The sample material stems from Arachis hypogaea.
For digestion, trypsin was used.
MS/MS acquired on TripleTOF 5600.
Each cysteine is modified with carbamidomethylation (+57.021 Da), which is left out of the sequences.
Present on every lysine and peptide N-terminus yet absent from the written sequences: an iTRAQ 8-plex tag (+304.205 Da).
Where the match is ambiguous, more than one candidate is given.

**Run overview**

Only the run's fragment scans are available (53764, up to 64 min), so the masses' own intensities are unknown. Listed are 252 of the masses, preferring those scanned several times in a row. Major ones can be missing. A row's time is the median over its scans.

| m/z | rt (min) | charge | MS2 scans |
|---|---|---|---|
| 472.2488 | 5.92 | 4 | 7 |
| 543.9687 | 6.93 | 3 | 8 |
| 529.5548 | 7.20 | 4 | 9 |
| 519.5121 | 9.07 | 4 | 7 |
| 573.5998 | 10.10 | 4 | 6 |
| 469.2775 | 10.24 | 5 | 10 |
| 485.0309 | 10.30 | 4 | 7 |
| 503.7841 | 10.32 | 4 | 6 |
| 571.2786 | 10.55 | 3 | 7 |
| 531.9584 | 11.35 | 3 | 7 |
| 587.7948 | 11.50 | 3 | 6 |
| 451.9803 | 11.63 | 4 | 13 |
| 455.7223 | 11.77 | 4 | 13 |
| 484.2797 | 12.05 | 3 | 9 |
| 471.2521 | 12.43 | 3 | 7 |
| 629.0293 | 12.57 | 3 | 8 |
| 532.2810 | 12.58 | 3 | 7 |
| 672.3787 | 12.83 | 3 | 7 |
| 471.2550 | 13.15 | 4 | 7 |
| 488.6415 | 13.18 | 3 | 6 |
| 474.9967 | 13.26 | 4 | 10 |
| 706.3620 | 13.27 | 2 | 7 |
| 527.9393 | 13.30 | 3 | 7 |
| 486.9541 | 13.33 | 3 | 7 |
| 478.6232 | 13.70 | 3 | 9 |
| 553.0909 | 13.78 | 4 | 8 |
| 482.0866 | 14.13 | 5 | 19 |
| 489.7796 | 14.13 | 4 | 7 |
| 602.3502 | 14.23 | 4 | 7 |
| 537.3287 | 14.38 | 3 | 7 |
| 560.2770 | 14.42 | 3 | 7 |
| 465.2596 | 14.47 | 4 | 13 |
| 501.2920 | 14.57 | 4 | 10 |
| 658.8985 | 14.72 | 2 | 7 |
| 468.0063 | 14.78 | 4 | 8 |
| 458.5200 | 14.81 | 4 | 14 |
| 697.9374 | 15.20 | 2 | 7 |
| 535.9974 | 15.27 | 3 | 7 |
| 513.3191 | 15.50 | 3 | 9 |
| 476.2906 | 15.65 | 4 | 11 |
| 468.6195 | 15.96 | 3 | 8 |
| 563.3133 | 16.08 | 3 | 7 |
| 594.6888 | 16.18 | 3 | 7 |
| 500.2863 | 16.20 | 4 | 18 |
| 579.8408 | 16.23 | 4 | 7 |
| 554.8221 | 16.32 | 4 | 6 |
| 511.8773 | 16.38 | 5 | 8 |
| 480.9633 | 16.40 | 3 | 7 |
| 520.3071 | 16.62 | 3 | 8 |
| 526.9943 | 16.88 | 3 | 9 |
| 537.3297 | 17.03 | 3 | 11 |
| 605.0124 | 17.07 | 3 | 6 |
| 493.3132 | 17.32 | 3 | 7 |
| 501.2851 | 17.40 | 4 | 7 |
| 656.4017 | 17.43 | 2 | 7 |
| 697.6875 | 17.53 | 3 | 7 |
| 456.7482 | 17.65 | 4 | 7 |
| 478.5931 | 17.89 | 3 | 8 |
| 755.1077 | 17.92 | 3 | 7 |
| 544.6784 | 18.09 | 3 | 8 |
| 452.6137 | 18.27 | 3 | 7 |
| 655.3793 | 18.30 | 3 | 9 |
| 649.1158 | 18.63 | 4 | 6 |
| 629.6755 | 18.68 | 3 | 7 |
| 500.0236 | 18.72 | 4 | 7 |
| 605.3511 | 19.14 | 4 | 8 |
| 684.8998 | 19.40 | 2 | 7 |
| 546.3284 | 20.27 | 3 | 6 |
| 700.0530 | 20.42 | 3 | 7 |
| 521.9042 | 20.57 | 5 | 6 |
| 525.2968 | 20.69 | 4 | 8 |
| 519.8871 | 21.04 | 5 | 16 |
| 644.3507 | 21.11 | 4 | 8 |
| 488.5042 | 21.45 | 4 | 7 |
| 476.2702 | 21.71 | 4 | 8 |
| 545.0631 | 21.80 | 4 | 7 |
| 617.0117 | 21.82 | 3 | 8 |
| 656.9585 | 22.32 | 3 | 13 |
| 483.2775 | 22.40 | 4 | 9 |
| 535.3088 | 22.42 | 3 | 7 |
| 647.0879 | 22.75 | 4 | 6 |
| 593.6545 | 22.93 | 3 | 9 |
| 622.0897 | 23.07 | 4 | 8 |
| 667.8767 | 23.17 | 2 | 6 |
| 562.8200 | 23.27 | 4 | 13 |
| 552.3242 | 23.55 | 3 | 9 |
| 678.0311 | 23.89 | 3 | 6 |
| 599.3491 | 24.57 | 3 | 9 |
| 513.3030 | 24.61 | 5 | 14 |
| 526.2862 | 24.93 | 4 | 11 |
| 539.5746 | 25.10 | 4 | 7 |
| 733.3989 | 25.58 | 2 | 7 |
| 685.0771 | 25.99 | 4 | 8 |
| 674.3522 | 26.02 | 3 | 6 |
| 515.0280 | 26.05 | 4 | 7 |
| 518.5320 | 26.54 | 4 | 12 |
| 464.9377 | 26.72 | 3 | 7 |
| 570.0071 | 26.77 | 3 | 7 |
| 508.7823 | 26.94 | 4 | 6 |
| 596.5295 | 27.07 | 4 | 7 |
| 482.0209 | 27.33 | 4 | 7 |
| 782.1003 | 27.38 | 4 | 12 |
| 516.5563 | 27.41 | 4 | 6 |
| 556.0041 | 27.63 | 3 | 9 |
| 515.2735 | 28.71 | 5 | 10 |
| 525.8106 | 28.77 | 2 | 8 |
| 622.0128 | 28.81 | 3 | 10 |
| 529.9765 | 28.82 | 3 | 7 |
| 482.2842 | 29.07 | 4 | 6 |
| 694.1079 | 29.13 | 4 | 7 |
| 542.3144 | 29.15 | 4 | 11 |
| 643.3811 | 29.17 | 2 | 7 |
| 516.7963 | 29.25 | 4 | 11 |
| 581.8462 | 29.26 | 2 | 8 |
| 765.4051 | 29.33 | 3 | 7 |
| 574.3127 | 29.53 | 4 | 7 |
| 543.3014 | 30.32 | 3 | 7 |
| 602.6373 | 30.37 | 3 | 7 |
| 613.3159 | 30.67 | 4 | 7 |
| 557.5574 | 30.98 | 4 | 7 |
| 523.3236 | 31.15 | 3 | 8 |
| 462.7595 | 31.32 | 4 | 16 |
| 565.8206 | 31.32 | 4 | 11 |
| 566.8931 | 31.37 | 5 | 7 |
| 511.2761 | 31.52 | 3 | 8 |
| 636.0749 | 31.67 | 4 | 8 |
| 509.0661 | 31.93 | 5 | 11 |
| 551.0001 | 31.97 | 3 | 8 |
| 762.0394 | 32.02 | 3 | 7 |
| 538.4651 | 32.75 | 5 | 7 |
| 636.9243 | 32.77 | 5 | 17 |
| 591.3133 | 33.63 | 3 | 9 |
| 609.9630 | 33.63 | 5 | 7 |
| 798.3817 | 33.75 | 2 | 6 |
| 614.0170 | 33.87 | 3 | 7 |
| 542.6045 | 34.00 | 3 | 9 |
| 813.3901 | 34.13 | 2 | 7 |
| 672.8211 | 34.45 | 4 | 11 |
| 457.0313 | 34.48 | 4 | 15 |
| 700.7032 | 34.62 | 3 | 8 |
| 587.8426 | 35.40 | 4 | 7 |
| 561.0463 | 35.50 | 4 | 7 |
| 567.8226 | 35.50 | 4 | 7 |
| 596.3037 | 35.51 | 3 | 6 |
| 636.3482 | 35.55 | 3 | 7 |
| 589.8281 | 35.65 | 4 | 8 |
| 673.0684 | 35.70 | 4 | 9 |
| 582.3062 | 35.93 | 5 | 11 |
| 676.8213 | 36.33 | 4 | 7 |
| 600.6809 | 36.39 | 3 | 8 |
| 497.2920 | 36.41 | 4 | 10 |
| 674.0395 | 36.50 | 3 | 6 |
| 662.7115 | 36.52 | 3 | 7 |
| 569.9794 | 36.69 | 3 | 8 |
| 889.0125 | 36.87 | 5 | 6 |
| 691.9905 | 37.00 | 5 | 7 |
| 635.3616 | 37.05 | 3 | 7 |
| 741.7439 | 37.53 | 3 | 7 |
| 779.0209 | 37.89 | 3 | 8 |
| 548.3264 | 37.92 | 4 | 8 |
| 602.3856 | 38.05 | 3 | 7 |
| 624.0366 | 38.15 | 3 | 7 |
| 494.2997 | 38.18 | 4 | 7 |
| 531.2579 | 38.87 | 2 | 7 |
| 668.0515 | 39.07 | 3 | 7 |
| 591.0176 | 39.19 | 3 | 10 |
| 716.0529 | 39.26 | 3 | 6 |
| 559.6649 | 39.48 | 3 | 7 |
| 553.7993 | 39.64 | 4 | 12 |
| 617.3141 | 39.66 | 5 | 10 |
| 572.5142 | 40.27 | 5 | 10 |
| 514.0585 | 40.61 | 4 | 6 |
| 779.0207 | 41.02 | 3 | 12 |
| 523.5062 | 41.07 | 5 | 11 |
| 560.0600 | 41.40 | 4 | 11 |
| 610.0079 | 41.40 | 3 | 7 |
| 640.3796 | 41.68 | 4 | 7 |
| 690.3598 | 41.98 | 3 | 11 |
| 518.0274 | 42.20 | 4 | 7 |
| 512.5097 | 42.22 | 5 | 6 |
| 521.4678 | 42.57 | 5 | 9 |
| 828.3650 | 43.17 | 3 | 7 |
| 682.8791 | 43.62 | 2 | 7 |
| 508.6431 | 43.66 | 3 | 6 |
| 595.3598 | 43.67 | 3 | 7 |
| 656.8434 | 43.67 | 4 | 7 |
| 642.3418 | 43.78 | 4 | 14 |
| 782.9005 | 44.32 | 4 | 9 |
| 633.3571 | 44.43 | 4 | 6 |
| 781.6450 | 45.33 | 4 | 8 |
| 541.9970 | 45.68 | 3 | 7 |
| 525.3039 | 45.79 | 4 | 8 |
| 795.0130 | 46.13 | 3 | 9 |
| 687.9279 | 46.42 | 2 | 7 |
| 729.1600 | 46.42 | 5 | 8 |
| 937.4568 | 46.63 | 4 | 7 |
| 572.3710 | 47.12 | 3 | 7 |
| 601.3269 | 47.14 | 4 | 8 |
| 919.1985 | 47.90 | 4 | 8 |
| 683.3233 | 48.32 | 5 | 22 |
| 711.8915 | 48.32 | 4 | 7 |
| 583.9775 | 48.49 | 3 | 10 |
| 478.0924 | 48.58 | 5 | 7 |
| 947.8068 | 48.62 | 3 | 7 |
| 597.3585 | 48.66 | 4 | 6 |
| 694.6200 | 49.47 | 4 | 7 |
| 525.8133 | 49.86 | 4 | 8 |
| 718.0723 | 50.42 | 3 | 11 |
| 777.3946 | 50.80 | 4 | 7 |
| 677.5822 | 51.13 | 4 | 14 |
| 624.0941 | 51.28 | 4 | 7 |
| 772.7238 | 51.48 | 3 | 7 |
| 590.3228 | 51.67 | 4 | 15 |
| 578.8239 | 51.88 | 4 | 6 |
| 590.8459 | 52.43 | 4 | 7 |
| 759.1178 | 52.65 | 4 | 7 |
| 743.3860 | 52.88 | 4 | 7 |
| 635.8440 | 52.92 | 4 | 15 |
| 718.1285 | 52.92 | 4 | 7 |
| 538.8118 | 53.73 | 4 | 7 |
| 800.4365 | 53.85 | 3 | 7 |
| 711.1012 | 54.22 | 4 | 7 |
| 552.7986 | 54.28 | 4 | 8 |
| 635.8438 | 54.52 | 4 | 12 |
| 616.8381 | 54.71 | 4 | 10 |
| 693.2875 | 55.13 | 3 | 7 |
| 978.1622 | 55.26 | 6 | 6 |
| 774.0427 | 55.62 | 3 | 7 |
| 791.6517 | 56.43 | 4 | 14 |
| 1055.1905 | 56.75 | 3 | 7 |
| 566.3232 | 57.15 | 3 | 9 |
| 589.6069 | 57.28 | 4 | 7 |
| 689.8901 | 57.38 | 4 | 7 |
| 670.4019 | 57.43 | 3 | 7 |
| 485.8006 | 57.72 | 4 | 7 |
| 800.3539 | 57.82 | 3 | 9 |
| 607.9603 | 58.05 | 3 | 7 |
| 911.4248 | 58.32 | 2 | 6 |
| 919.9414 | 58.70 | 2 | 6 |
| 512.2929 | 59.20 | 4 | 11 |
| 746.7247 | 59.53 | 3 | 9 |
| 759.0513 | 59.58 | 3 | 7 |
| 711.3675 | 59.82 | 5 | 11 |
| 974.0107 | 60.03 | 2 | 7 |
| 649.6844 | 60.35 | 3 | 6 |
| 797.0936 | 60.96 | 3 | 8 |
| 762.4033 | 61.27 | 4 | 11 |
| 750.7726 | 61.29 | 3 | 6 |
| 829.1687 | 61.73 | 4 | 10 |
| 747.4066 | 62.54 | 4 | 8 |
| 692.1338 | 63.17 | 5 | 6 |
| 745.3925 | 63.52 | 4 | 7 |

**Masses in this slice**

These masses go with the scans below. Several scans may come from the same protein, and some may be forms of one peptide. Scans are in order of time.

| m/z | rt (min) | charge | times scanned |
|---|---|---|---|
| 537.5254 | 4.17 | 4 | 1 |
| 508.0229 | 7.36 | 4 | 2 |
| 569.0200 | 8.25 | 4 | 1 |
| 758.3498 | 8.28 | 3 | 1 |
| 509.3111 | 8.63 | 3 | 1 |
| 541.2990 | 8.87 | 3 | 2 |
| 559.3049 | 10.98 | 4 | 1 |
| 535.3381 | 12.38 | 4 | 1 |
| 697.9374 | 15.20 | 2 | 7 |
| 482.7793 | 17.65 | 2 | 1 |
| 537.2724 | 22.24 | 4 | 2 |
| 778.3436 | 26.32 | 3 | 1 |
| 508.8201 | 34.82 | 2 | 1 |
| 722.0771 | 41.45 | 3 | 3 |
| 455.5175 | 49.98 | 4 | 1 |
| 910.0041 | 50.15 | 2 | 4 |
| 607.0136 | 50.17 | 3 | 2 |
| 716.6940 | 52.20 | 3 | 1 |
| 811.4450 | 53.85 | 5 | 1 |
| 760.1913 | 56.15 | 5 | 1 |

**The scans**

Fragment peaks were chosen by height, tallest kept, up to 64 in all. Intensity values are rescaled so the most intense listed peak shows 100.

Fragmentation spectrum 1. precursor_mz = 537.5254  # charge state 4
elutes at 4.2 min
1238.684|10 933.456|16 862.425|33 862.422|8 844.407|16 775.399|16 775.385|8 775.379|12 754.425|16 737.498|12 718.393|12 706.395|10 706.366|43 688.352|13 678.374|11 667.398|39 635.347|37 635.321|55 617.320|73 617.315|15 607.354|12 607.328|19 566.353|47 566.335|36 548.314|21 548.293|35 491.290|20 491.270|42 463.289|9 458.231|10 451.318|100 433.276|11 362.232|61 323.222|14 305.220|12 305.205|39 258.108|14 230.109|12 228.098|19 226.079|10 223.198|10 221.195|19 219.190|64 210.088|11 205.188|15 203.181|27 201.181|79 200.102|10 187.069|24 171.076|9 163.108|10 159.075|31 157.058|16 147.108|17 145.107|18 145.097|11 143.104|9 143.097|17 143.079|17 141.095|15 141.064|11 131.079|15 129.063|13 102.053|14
Best candidate: GEGSASSAAAGENSTDK
Probability correct: 0.99
Runners-up: none close
Source protein: Abscisic acid receptor (Ahy_Scaffold1g107443, A0A444WVQ5)
Peaks accounted for:
m/z 200.102: internal AAG
m/z 258.108: internal AGE
m/z 362.232: b1
m/z 451.318: y1
m/z 463.289: a2
m/z 491.270: b2
m/z 548.293: b3
m/z 566.353: y2
m/z 617.320: b4-H2O
m/z 635.321: b4
m/z 667.398: y3
m/z 678.374: a5
m/z 688.352: b5-H2O
m/z 706.366: b5
m/z 754.425: y4
m/z 775.385: b6-H2O
m/z 862.422: b7-H2O
m/z 933.456: b8-H2O

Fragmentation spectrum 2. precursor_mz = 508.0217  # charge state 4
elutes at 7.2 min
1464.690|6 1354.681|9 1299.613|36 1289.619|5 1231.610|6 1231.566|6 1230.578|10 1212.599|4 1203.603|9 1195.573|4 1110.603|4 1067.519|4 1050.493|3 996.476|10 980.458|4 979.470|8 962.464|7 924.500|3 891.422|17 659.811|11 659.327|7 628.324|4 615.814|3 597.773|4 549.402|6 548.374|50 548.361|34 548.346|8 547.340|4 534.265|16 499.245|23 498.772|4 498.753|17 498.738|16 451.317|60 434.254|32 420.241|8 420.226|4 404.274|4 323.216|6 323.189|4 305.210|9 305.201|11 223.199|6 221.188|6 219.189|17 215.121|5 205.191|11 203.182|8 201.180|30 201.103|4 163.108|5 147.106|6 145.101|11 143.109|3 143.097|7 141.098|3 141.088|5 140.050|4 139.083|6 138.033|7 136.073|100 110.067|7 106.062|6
Best candidate: EIQDETDRETGK
Probability correct: 0.60
Runners-up: none close
Source protein: Dynamin-type G domain-containing protein (Ahy_B05g078854, A0A444Z8B7), if the peptide is right
Peaks accounted for:
m/z 305.201: y3^2
m/z 434.254: b1
m/z 451.317: y1
m/z 547.340: b2
m/z 1110.603: y7
m/z 1354.681: y9

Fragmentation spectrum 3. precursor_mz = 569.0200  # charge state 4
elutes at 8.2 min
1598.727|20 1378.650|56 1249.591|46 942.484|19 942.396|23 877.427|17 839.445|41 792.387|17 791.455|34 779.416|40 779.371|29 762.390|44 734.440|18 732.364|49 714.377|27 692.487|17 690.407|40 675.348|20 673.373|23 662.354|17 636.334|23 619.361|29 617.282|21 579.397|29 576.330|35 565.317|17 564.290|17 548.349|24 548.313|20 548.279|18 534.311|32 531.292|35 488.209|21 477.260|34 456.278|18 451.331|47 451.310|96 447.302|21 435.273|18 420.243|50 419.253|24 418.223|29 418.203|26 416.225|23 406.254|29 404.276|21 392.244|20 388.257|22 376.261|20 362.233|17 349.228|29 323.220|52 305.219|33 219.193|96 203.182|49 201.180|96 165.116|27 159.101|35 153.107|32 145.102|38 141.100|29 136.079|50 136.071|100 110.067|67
Best candidate: DQVN[Deamidated]DRTDEYGGSLENR
Probability correct: 0.90
Runners-up: DQ[Deamidated]VNDRTDEYGGSLENR (0.05)
Source protein: NADH:flavin oxidoreductase/NADH oxidase N-terminal domain-containing protein (Ahy_A06g030606, A0A445CWS4)
Peaks accounted for (top candidate):
m/z 392.244: a1
m/z 418.203: y3
m/z 420.243: b1
m/z 531.292: y4
m/z 619.361: a3
m/z 675.348: y6
m/z 732.364: y7
m/z 762.390: b4
m/z 877.427: b5
m/z 1249.591: b8
m/z 1378.650: b9
m/z 1598.727: b11

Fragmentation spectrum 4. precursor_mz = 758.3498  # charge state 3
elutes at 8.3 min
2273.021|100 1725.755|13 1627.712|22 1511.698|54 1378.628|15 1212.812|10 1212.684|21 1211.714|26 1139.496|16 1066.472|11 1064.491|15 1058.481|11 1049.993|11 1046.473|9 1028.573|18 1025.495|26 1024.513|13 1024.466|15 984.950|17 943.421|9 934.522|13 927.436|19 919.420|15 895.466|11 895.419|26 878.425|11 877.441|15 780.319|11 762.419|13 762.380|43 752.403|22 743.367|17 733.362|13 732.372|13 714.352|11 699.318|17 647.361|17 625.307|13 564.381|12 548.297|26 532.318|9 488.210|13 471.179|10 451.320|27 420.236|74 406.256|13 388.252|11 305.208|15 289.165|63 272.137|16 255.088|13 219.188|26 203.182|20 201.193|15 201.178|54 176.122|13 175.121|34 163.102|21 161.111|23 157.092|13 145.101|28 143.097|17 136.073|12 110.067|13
Same neutral mass as scan 3, in a different charge state and at about the same time. Recurring here: scan 3's b1, b4, b9 and y7.
Best candidate: DQVN[Deamidated]DRTDEYGGSLENR
Probability correct: 0.95
Runners-up: none close
Source protein: NADH:flavin oxidoreductase/NADH oxidase N-terminal domain-containing protein (Ahy_A06g030606, A0A445CWS4)
Peaks accounted for:
m/z 175.121: y1
m/z 272.137: y2-NH3
m/z 289.165: y2
m/z 420.236: b1
m/z 488.210: internal N[Deamidated]DRT
m/z 548.297: b2
m/z 625.307: b8^2
m/z 647.361: b3
m/z 714.352: y7-H2O
m/z 732.372: y7
m/z 762.380: b4
m/z 895.419: y8
m/z 919.420: b14-H2O^2
m/z 1024.466: y9
m/z 1049.993: b16^2
m/z 1139.496: y10
m/z 1378.628: b9
m/z 1511.698: y13
m/z 1725.755: y15

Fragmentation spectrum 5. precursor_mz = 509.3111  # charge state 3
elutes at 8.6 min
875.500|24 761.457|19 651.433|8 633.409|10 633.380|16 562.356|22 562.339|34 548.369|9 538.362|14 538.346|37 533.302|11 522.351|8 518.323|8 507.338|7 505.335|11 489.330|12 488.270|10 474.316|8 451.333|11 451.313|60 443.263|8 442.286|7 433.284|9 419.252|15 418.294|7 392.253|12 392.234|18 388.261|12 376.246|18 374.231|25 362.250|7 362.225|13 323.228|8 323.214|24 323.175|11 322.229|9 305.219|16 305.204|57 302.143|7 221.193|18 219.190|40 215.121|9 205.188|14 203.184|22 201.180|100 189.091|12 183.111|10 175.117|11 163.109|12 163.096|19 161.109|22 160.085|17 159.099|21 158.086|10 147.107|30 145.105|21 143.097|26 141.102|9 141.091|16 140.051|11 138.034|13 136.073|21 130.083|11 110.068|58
Best candidate: SLGAQNISK
Probability correct: 0.99
Runners-up: none close
Source protein: DNA replication licensing factor MCM5 (Ahy_A01g001332, A0A445EN43)
Peaks accounted for:
m/z 374.231: y4-H2O^2
m/z 451.313: y1
m/z 505.335: b2
m/z 538.346: y2
m/z 562.356: b3
m/z 633.380: b4
m/z 651.433: y3
m/z 761.457: b5
m/z 875.500: b6

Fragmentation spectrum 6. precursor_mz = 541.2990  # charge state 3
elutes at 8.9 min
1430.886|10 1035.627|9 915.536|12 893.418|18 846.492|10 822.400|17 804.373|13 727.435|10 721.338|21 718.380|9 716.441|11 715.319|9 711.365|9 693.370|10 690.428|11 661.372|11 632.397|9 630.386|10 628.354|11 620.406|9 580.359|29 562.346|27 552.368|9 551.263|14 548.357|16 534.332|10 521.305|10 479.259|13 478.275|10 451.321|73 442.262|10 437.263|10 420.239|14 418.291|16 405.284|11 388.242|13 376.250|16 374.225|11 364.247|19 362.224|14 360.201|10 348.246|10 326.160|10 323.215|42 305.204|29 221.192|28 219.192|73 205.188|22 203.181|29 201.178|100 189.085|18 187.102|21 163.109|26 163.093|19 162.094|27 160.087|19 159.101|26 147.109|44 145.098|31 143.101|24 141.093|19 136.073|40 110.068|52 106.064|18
Best candidate: no confident match

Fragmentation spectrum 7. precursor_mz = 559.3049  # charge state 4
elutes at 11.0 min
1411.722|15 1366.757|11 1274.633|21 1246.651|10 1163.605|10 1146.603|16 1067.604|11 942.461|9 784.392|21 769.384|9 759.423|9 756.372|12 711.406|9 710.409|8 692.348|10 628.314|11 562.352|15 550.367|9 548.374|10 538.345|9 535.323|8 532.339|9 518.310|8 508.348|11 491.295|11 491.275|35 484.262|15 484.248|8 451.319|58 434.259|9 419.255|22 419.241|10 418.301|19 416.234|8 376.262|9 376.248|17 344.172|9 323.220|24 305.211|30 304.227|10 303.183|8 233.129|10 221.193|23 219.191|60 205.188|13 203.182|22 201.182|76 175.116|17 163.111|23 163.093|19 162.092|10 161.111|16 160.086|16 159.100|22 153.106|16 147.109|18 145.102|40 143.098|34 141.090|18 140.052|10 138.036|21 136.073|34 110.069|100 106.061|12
Best candidate: AN[Deamidated]LRPCEQHLMQK
Probability correct: 0.98
Runners-up: none close
Source protein: Conglutin-7 (Q6PSU2)
Peaks accounted for:
m/z 110.069: immonium H
m/z 305.211: intact tag
m/z 376.248: b1
m/z 451.319: y1
m/z 491.275: b2
m/z 562.352: y2-NH3
m/z 710.409: y3
m/z 1146.603: b7
m/z 1246.651: a8
m/z 1274.633: b8
m/z 1411.722: b9

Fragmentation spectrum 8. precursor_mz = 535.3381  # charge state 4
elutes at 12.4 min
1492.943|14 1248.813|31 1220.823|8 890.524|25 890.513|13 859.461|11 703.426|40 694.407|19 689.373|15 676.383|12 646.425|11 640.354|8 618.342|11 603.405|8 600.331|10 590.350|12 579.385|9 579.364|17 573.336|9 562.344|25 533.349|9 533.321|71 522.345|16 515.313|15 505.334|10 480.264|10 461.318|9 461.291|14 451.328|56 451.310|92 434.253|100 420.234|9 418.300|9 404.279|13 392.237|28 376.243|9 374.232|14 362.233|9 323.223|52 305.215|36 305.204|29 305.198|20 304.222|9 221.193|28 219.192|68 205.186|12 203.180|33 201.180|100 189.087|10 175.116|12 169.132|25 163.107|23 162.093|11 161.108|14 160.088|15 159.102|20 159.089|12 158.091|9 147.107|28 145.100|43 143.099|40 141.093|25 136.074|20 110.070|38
Best candidate: EVIGIKPVDQK
Probability correct: 0.99
Runners-up: none close
Source protein: DNA replication licensing factor MCM5 (Ahy_A01g001332, A0A445EN43)
Peaks accounted for:
m/z 305.215: intact tag
m/z 434.253: b1
m/z 451.310: y1
m/z 505.334: a2
m/z 515.313: b2-H2O
m/z 533.321: b2
m/z 562.344: y2-NH3
m/z 579.385: y2
m/z 676.383: y3-H2O
m/z 694.407: y3
m/z 703.426: b4
m/z 890.524: y5
m/z 1220.823: a6
m/z 1248.813: b6
m/z 1492.943: y8

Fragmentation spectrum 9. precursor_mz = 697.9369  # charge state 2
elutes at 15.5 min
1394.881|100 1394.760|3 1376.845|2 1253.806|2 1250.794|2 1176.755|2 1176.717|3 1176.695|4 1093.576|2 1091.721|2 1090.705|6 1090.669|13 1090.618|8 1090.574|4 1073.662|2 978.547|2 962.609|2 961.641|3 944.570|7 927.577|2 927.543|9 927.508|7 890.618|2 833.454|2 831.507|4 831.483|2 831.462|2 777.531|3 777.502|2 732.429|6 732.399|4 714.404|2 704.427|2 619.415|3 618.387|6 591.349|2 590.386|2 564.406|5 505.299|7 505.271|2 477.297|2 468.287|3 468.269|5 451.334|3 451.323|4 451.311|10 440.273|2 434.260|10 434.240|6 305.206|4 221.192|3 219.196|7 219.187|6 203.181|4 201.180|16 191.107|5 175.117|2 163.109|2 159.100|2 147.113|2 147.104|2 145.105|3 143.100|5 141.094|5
Best candidate: EAINVLK
Probability correct: 0.65
Runners-up: none close
Source protein: Ureidoglycolate hydrolase (Ahy_B09g097930, A0A444XQR9), if the peptide is right
Peaks accounted for:
m/z 434.260: b1
m/z 451.323: y1
m/z 477.297: a2
m/z 505.299: b2
m/z 564.406: y2
m/z 590.386: a3
m/z 618.387: b3
m/z 704.427: a4
m/z 714.404: b4-H2O
m/z 732.429: b4
m/z 777.502: y4
m/z 831.483: b5
m/z 890.618: y5
m/z 927.543: b6-NH3
m/z 944.570: b6
m/z 961.641: y6

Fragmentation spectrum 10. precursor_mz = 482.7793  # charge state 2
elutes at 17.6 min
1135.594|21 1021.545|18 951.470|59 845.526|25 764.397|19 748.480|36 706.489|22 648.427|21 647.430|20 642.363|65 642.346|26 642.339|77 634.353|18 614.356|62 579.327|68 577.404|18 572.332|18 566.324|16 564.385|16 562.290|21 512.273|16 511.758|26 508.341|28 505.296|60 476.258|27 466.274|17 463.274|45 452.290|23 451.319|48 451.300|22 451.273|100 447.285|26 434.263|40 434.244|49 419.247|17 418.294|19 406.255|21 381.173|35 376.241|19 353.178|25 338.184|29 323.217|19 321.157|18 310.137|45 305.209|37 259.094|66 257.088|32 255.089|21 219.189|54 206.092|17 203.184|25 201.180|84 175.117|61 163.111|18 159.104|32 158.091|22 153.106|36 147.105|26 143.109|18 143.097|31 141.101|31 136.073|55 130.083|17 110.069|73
Best candidate: unidentified

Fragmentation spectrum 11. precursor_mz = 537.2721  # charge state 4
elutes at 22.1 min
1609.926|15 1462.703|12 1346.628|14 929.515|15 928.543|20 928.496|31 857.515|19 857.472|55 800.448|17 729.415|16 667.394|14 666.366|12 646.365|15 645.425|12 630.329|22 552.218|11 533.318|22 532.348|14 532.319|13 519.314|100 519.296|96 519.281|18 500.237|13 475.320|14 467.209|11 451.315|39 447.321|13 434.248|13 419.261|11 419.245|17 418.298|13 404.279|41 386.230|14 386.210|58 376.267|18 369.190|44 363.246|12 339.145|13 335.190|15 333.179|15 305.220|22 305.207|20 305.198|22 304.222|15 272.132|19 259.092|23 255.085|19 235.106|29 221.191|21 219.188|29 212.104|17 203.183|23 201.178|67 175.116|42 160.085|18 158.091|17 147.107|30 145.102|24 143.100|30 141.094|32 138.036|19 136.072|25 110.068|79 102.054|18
Best candidate: VDFEGN[Deamidated]GGHAGAVLMPNR
Probability correct: 0.50
Runners-up: VDFEGNGGHAGAVLMPNR picked at isotope +1 (0.40)
Source protein: Ureidoglycolate hydrolase (Ahy_B09g097930, A0A444XQR9)
Peaks accounted for (top candidate):
m/z 102.054: immonium E
m/z 110.068: immonium H
m/z 158.091: y1-NH3
m/z 175.116: y1
m/z 272.132: y2-NH3
m/z 369.190: y3-NH3
m/z 386.210: y3
m/z 404.279: b1
m/z 500.237: y4-NH3
m/z 519.314: b2
m/z 630.329: y5
m/z 666.366: b3
m/z 729.415: y6
m/z 800.448: y7
m/z 857.472: y8
m/z 928.496: y9
m/z 1346.628: b11
m/z 1462.703: y15-H2O

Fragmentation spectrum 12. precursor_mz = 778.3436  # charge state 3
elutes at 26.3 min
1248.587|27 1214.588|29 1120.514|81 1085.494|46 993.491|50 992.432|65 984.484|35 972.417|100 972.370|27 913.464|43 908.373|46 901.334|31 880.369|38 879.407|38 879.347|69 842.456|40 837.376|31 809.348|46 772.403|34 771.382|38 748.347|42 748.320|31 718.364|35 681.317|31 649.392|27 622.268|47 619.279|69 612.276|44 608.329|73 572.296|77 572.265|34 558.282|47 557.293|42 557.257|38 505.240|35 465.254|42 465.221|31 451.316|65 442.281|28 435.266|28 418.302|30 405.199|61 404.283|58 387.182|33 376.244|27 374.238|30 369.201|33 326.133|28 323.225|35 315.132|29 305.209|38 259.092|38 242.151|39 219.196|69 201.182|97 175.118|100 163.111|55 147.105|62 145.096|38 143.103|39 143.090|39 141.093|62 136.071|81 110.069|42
Best candidate: CM[Oxidation]CEALQQIMENQSDR
Probability correct: 0.99
Runners-up: none close
Source protein: Conglutin-7 (Q6PSU2)
Peaks accounted for:
m/z 175.118: y1
m/z 305.209: intact tag
m/z 505.240: y4
m/z 612.276: b2
m/z 619.279: y5
m/z 681.317: y11^2
m/z 748.320: y6
m/z 879.347: y7
m/z 901.334: b4
m/z 972.370: b5
m/z 992.432: y8
m/z 1085.494: b6
m/z 1120.514: y9
m/z 1248.587: y10

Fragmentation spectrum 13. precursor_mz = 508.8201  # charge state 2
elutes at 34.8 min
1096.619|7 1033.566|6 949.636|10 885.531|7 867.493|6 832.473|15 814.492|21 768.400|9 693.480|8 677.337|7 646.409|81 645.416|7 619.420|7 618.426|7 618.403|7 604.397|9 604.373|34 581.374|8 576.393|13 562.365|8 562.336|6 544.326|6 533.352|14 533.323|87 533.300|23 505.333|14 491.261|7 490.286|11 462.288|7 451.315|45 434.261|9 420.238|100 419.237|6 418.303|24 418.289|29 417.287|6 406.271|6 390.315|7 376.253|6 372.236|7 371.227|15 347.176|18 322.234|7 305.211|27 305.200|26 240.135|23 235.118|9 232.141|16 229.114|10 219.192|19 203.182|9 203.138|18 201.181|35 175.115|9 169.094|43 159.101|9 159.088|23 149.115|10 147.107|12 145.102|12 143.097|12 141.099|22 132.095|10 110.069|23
Best candidate: DIIPAAL
Probability correct: 0.90
Runners-up: DLIPAAI (0.10)
Source protein: DNA gyrase subunit A, chloroplastic/mitochondrial (Ahy_A10g047099, A0A445B1K5)
Peaks accounted for (top candidate):
m/z 203.138: y2
m/z 240.135: internal PAA
m/z 305.211: intact tag
m/z 371.227: y4
m/z 420.238: b1
m/z 505.333: a2
m/z 533.323: b2
m/z 618.403: a3
m/z 646.409: b3
m/z 814.492: b5
m/z 885.531: b6

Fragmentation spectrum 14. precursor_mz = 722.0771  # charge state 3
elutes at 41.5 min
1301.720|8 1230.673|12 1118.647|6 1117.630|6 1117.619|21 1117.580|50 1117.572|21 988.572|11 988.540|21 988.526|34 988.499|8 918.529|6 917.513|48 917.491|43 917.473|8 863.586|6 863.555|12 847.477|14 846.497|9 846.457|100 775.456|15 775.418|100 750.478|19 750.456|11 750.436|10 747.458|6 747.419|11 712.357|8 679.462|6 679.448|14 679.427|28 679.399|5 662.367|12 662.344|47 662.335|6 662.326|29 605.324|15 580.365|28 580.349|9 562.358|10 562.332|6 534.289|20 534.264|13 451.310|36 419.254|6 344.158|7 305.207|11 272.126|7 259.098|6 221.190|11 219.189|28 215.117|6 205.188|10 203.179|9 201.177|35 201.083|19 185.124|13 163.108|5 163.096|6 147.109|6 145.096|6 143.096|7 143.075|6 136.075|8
Best candidate: NDAGLAAAELALAVEK
Probability correct: 0.99
Runners-up: none close
Source protein: Ureidoglycolate hydrolase (Ahy_B09g097930, A0A444XQR9)
Peaks accounted for:
m/z 272.126: internal AAE
m/z 419.254: b1
m/z 451.310: y1
m/z 534.289: b2
m/z 562.358: y2-H2O
m/z 580.349: y8-NH3^2
m/z 580.365: y2
m/z 605.324: b3
m/z 662.344: b4
m/z 679.427: y3
m/z 750.456: y4
m/z 775.418: b5
m/z 846.457: b6
m/z 863.555: y5
m/z 917.491: b7
m/z 988.540: b8
m/z 1117.580: b9
m/z 1230.673: b10
m/z 1301.720: b11

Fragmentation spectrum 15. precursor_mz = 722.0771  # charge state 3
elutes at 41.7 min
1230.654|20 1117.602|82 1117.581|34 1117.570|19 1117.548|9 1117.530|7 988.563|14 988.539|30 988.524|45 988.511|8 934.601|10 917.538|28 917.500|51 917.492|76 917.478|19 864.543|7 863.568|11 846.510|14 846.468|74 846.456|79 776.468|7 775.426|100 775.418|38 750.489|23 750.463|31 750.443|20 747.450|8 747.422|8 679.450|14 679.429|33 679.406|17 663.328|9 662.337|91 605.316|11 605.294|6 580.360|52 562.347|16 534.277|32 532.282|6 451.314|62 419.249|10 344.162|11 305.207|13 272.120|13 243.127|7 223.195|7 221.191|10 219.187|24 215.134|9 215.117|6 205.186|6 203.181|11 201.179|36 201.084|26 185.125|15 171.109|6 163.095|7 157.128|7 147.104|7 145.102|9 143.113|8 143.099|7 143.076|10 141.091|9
The same precursor as scan 14 and at about the same time. Recurring here: scan 14's b7, b8, b9, b10, y1, y2, y3 and y4.
Best candidate: NDAGLAAAELALAVEK
Probability correct: 0.99
Runners-up: none close
Source protein: Ureidoglycolate hydrolase (Ahy_B09g097930, A0A444XQR9)
Peaks accounted for:
m/z 419.249: b1
m/z 451.314: y1
m/z 534.277: b2
m/z 562.347: y2-H2O
m/z 580.360: y2
m/z 605.316: b3
m/z 662.337: b4
m/z 679.429: y3
m/z 750.463: y4
m/z 775.426: b5
m/z 846.468: b6
m/z 846.510: y5-NH3
m/z 917.500: b7
m/z 934.601: y6
m/z 988.539: b8
m/z 1117.581: b9
m/z 1230.654: b10

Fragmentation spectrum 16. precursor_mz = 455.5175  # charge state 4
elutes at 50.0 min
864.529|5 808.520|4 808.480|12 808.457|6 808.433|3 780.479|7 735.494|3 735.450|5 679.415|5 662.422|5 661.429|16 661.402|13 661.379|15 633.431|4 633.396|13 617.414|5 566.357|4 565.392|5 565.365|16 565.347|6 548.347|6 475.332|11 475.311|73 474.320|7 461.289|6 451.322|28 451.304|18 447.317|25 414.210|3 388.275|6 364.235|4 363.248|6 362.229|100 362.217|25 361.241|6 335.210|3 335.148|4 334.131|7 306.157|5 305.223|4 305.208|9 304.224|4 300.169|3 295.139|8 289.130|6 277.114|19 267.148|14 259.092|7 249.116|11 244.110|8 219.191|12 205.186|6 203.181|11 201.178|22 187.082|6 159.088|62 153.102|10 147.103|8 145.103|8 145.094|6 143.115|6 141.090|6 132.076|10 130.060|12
Best candidate: GIWFFEGLNK
Probability correct: 0.99
Runners-up: none close
Source protein: Alpha/beta hydrolase fold-3 domain-containing protein (Ahy_A05g025002, A0A445D803)
Peaks accounted for:
m/z 362.229: b1
m/z 447.317: a2
m/z 451.322: y1
m/z 475.311: b2
m/z 565.365: y2
m/z 633.396: a3
m/z 661.402: b3
m/z 661.429: y3-NH3
m/z 808.457: b4

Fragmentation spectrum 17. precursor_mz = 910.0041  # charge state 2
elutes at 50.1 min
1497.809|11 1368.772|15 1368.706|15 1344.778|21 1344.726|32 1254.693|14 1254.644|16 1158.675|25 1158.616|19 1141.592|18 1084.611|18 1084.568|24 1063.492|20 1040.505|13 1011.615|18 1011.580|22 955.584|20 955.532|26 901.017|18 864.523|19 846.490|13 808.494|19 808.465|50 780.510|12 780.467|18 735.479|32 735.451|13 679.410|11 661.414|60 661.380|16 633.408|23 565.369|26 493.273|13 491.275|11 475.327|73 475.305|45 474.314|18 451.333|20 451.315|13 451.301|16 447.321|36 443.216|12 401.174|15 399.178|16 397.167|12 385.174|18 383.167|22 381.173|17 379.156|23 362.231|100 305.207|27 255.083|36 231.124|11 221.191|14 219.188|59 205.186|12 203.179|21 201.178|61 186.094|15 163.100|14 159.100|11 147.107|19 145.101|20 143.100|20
Same neutral mass as scan 16, in a different charge state and at about the same time. The peaks in common include that scan's b1, b4, y1 and y2.
Best candidate: GIWFFEGLNK
Probability correct: 0.99
Runners-up: none close
Source protein: Alpha/beta hydrolase fold-3 domain-containing protein (Ahy_A05g025002, A0A445D803)
Peaks accounted for:
m/z 362.231: b1
m/z 447.321: a2
m/z 451.315: y1
m/z 475.327: b2
m/z 565.369: y2
m/z 633.408: a3
m/z 661.414: y3-NH3
m/z 735.479: y4
m/z 780.467: a4
m/z 808.465: b4
m/z 846.490: y5-H2O
m/z 864.523: y5
m/z 901.017: precursor-H2O^2
m/z 955.532: b5
m/z 1011.580: y6
m/z 1084.568: b6
m/z 1141.592: b7
m/z 1254.693: b8
m/z 1344.726: y8
m/z 1368.706: b9

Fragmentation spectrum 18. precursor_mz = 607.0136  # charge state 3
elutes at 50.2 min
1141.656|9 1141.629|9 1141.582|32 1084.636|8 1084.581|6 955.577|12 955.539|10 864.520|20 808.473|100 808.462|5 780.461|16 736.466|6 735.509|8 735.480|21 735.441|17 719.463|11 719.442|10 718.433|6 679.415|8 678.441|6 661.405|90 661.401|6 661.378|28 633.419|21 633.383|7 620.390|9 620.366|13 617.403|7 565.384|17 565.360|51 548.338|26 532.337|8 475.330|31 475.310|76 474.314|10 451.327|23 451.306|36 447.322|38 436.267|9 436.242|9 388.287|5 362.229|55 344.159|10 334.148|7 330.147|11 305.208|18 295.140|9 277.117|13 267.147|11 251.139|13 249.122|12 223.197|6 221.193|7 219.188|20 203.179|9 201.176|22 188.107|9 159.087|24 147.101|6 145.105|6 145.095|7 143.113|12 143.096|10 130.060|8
The same neutral mass as scan 16, in a different charge state and at about the same time. Recurring here: scan 16's b1, b2, b3, b4 and y2.
Best candidate: GIWFFEGLNK
Probability correct: 0.99
Runners-up: none close
Source protein: Alpha/beta hydrolase fold-3 domain-containing protein (Ahy_A05g025002, A0A445D803)
Peaks accounted for:
m/z 362.229: b1
m/z 447.322: a2
m/z 475.310: b2
m/z 548.338: y2-NH3
m/z 565.360: y2
m/z 661.401: b3
m/z 661.405: y3-NH3
m/z 678.441: y3
m/z 718.433: y4-NH3
m/z 735.480: y4
m/z 808.462: b4
m/z 864.520: y5
m/z 955.539: b5
m/z 1084.581: b6
m/z 1141.582: b7
m/z 1141.629: y7-NH3

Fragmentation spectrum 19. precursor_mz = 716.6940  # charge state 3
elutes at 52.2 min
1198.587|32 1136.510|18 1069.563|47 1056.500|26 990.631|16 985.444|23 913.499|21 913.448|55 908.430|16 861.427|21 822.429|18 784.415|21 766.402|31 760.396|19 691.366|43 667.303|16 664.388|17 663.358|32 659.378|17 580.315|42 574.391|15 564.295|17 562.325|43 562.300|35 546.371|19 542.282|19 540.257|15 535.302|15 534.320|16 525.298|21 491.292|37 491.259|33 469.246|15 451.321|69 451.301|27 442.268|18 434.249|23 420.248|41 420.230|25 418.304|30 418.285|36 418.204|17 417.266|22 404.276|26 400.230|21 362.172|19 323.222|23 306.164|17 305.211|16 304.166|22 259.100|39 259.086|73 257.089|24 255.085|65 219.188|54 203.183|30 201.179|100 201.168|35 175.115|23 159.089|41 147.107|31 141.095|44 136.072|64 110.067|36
Best candidate: DAAESTAEGVFWYLER
Probability correct: 0.99
Runners-up: none close
Source protein: a variant or close relative of DNA replication licensing factor MCM5 (Ahy_A01g001332, A0A445EN43)
Peaks accounted for:
m/z 304.166: y2
m/z 400.230: y3-NH3
m/z 420.248: b1
m/z 491.292: b2
m/z 534.320: a3
m/z 562.300: y4-H2O
m/z 562.325: b3
m/z 580.315: y4
m/z 691.366: b4
m/z 760.396: b5-H2O
m/z 766.402: y5
m/z 861.427: b6-H2O
m/z 913.448: y6
m/z 1069.563: y8
m/z 1198.587: y9

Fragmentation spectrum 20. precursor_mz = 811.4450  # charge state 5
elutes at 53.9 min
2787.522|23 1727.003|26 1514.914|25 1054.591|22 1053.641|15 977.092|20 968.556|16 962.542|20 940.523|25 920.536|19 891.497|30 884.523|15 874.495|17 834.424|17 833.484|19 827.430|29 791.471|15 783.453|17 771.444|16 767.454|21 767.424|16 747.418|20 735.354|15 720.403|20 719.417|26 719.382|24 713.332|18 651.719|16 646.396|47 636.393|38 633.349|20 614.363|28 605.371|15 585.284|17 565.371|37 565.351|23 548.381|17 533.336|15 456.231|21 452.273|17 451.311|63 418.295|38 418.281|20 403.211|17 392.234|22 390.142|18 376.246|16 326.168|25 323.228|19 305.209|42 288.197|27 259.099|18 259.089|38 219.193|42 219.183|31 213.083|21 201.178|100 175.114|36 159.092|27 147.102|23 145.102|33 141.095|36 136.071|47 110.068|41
Best candidate: ILDHLEGKPDLIIGNYTDGNLVSSLMANK
Probability correct: 0.99
Runners-up: none close
Source protein: Sucrose synthase (Ahy_B05g075716, A0A444Z1T8)
Peaks accounted for:
m/z 110.068: immonium H
m/z 305.209: intact tag
m/z 326.168: internal PDL
m/z 392.234: b4^2
m/z 418.295: b1
m/z 451.311: y1
m/z 565.371: y2
m/z 636.393: y3
m/z 646.396: b3
m/z 651.719: b12^3
m/z 719.417: y11^2
m/z 767.424: y4
m/z 783.453: b4
m/z 827.430: y13^2
m/z 920.536: b11^2
m/z 968.556: b12-NH3^2
m/z 977.092: b12^2
m/z 1053.641: b14-NH3^2
m/z 1054.591: y7
m/z 1514.914: b8
m/z 1727.003: b10
m/z 2787.522: b20

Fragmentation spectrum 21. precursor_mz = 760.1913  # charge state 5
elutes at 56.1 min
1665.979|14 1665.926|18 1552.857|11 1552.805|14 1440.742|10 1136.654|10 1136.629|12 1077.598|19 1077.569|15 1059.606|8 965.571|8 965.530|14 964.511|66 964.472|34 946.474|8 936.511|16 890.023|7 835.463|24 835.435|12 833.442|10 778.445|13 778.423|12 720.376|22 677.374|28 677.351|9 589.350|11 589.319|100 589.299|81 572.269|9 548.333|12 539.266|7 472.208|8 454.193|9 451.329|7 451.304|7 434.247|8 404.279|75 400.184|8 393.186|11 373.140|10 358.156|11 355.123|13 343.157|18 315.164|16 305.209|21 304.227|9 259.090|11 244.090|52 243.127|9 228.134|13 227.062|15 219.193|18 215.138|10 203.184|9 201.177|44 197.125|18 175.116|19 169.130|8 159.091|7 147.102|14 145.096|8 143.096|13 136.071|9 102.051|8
Best candidate: VTGDTGELEDQVAGDVQILLTSDKDPVSMR
Probability correct: 0.90
Runners-up: none close
Source protein: DNA replication licensing factor MCM5 (Ahy_A01g001332, A0A445EN43)
Peaks accounted for:
m/z 175.116: y1
m/z 228.134: internal VAG
m/z 244.090: internal AGD
m/z 305.209: intact tag
m/z 343.157: internal DQV
m/z 358.156: internal LED
m/z 393.186: y3
m/z 404.279: b1
m/z 589.319: y5
m/z 677.374: b4
m/z 720.376: y10^2
m/z 778.423: b5
m/z 833.442: y12^2
m/z 835.435: b6
m/z 946.474: b7-H2O
m/z 964.472: b7
m/z 1077.569: b8
m/z 1136.629: y7
m/z 1552.805: y11
m/z 1665.926: y12

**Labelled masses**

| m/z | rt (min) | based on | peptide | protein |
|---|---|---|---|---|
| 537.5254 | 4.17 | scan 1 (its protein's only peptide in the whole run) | GEGSASSAAAGENSTDK | Abscisic acid receptor (A0A444WVQ5) (rests on one peptide) |
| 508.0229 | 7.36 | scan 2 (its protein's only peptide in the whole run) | EIQDETDRETGK (uncertain) | Dynamin-type G domain-containing protein (A0A444Z8B7), if the peptide is right (rests on one peptide) |
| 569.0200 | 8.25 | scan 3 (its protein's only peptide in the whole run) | DQVN[Deamidated]DRTDEYGGSLENR (site uncertain) | NADH:flavin oxidoreductase/NADH oxidase N-terminal domain-containing protein (A0A445CWS4) (rests on one peptide) |
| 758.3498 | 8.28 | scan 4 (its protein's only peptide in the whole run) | DQVN[Deamidated]DRTDEYGGSLENR | NADH:flavin oxidoreductase/NADH oxidase N-terminal domain-containing protein (A0A445CWS4) (rests on one peptide) |
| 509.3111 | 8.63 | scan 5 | SLGAQNISK | DNA replication licensing factor MCM5 (A0A445EN43) |
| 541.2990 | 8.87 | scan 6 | unknown | - |
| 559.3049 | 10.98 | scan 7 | AN[Deamidated]LRPCEQHLMQK | Conglutin-7 (Q6PSU2) |
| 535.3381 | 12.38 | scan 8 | EVIGIKPVDQK | DNA replication licensing factor MCM5 (A0A445EN43) |
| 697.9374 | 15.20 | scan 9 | EAINVLK (uncertain) | Ureidoglycolate hydrolase (A0A444XQR9), if the peptide is right |
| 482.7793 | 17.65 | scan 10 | unknown | - |
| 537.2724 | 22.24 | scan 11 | VDFEGN[Deamidated]GGHAGAVLMPNR (uncertain) | Ureidoglycolate hydrolase (A0A444XQR9) |
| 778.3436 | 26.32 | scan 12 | CM[Oxidation]CEALQQIMENQSDR | Conglutin-7 (Q6PSU2) |
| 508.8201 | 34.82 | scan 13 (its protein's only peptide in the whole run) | DIIPAAL | DNA gyrase subunit A, chloroplastic/mitochondrial (A0A445B1K5) (rests on one peptide) |
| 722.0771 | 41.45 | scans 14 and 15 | NDAGLAAAELALAVEK | Ureidoglycolate hydrolase (A0A444XQR9) |
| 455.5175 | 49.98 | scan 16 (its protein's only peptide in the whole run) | GIWFFEGLNK | Alpha/beta hydrolase fold-3 domain-containing protein (A0A445D803) (rests on one peptide) |
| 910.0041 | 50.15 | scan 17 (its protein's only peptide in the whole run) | GIWFFEGLNK | Alpha/beta hydrolase fold-3 domain-containing protein (A0A445D803) (rests on one peptide) |
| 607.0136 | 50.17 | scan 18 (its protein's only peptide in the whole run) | GIWFFEGLNK | Alpha/beta hydrolase fold-3 domain-containing protein (A0A445D803) (rests on one peptide) |
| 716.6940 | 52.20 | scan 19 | DAAESTAEGVFWYLER | a variant or close relative of DNA replication licensing factor MCM5 (A0A445EN43) |
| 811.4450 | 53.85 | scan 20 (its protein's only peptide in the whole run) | ILDHLEGKPDLIIGNYTDGNLVSSLMANK | Sucrose synthase (A0A444Z1T8) (rests on one peptide) |
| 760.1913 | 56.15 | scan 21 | VTGDTGELEDQVAGDVQILLTSDKDPVSMR | DNA replication licensing factor MCM5 (A0A445EN43) |

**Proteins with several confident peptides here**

- Scans 5, 8, 19 and 21: 4 peptides of DNA replication licensing factor MCM5 (Ahy_A01g001332, A0A445EN43) or of its close relatives.
- Scans 7 and 12: 2 peptides of Conglutin-7 (Q6PSU2). These scans cover residues 40-52 and 116-131 of its 172 residues.
- Scans 11, 14 and 15: 2 peptides of Ureidoglycolate hydrolase (Ahy_B09g097930, A0A444XQR9). These scans cover residues 308-341 of its 502 residues. Scan 9 may belong here too.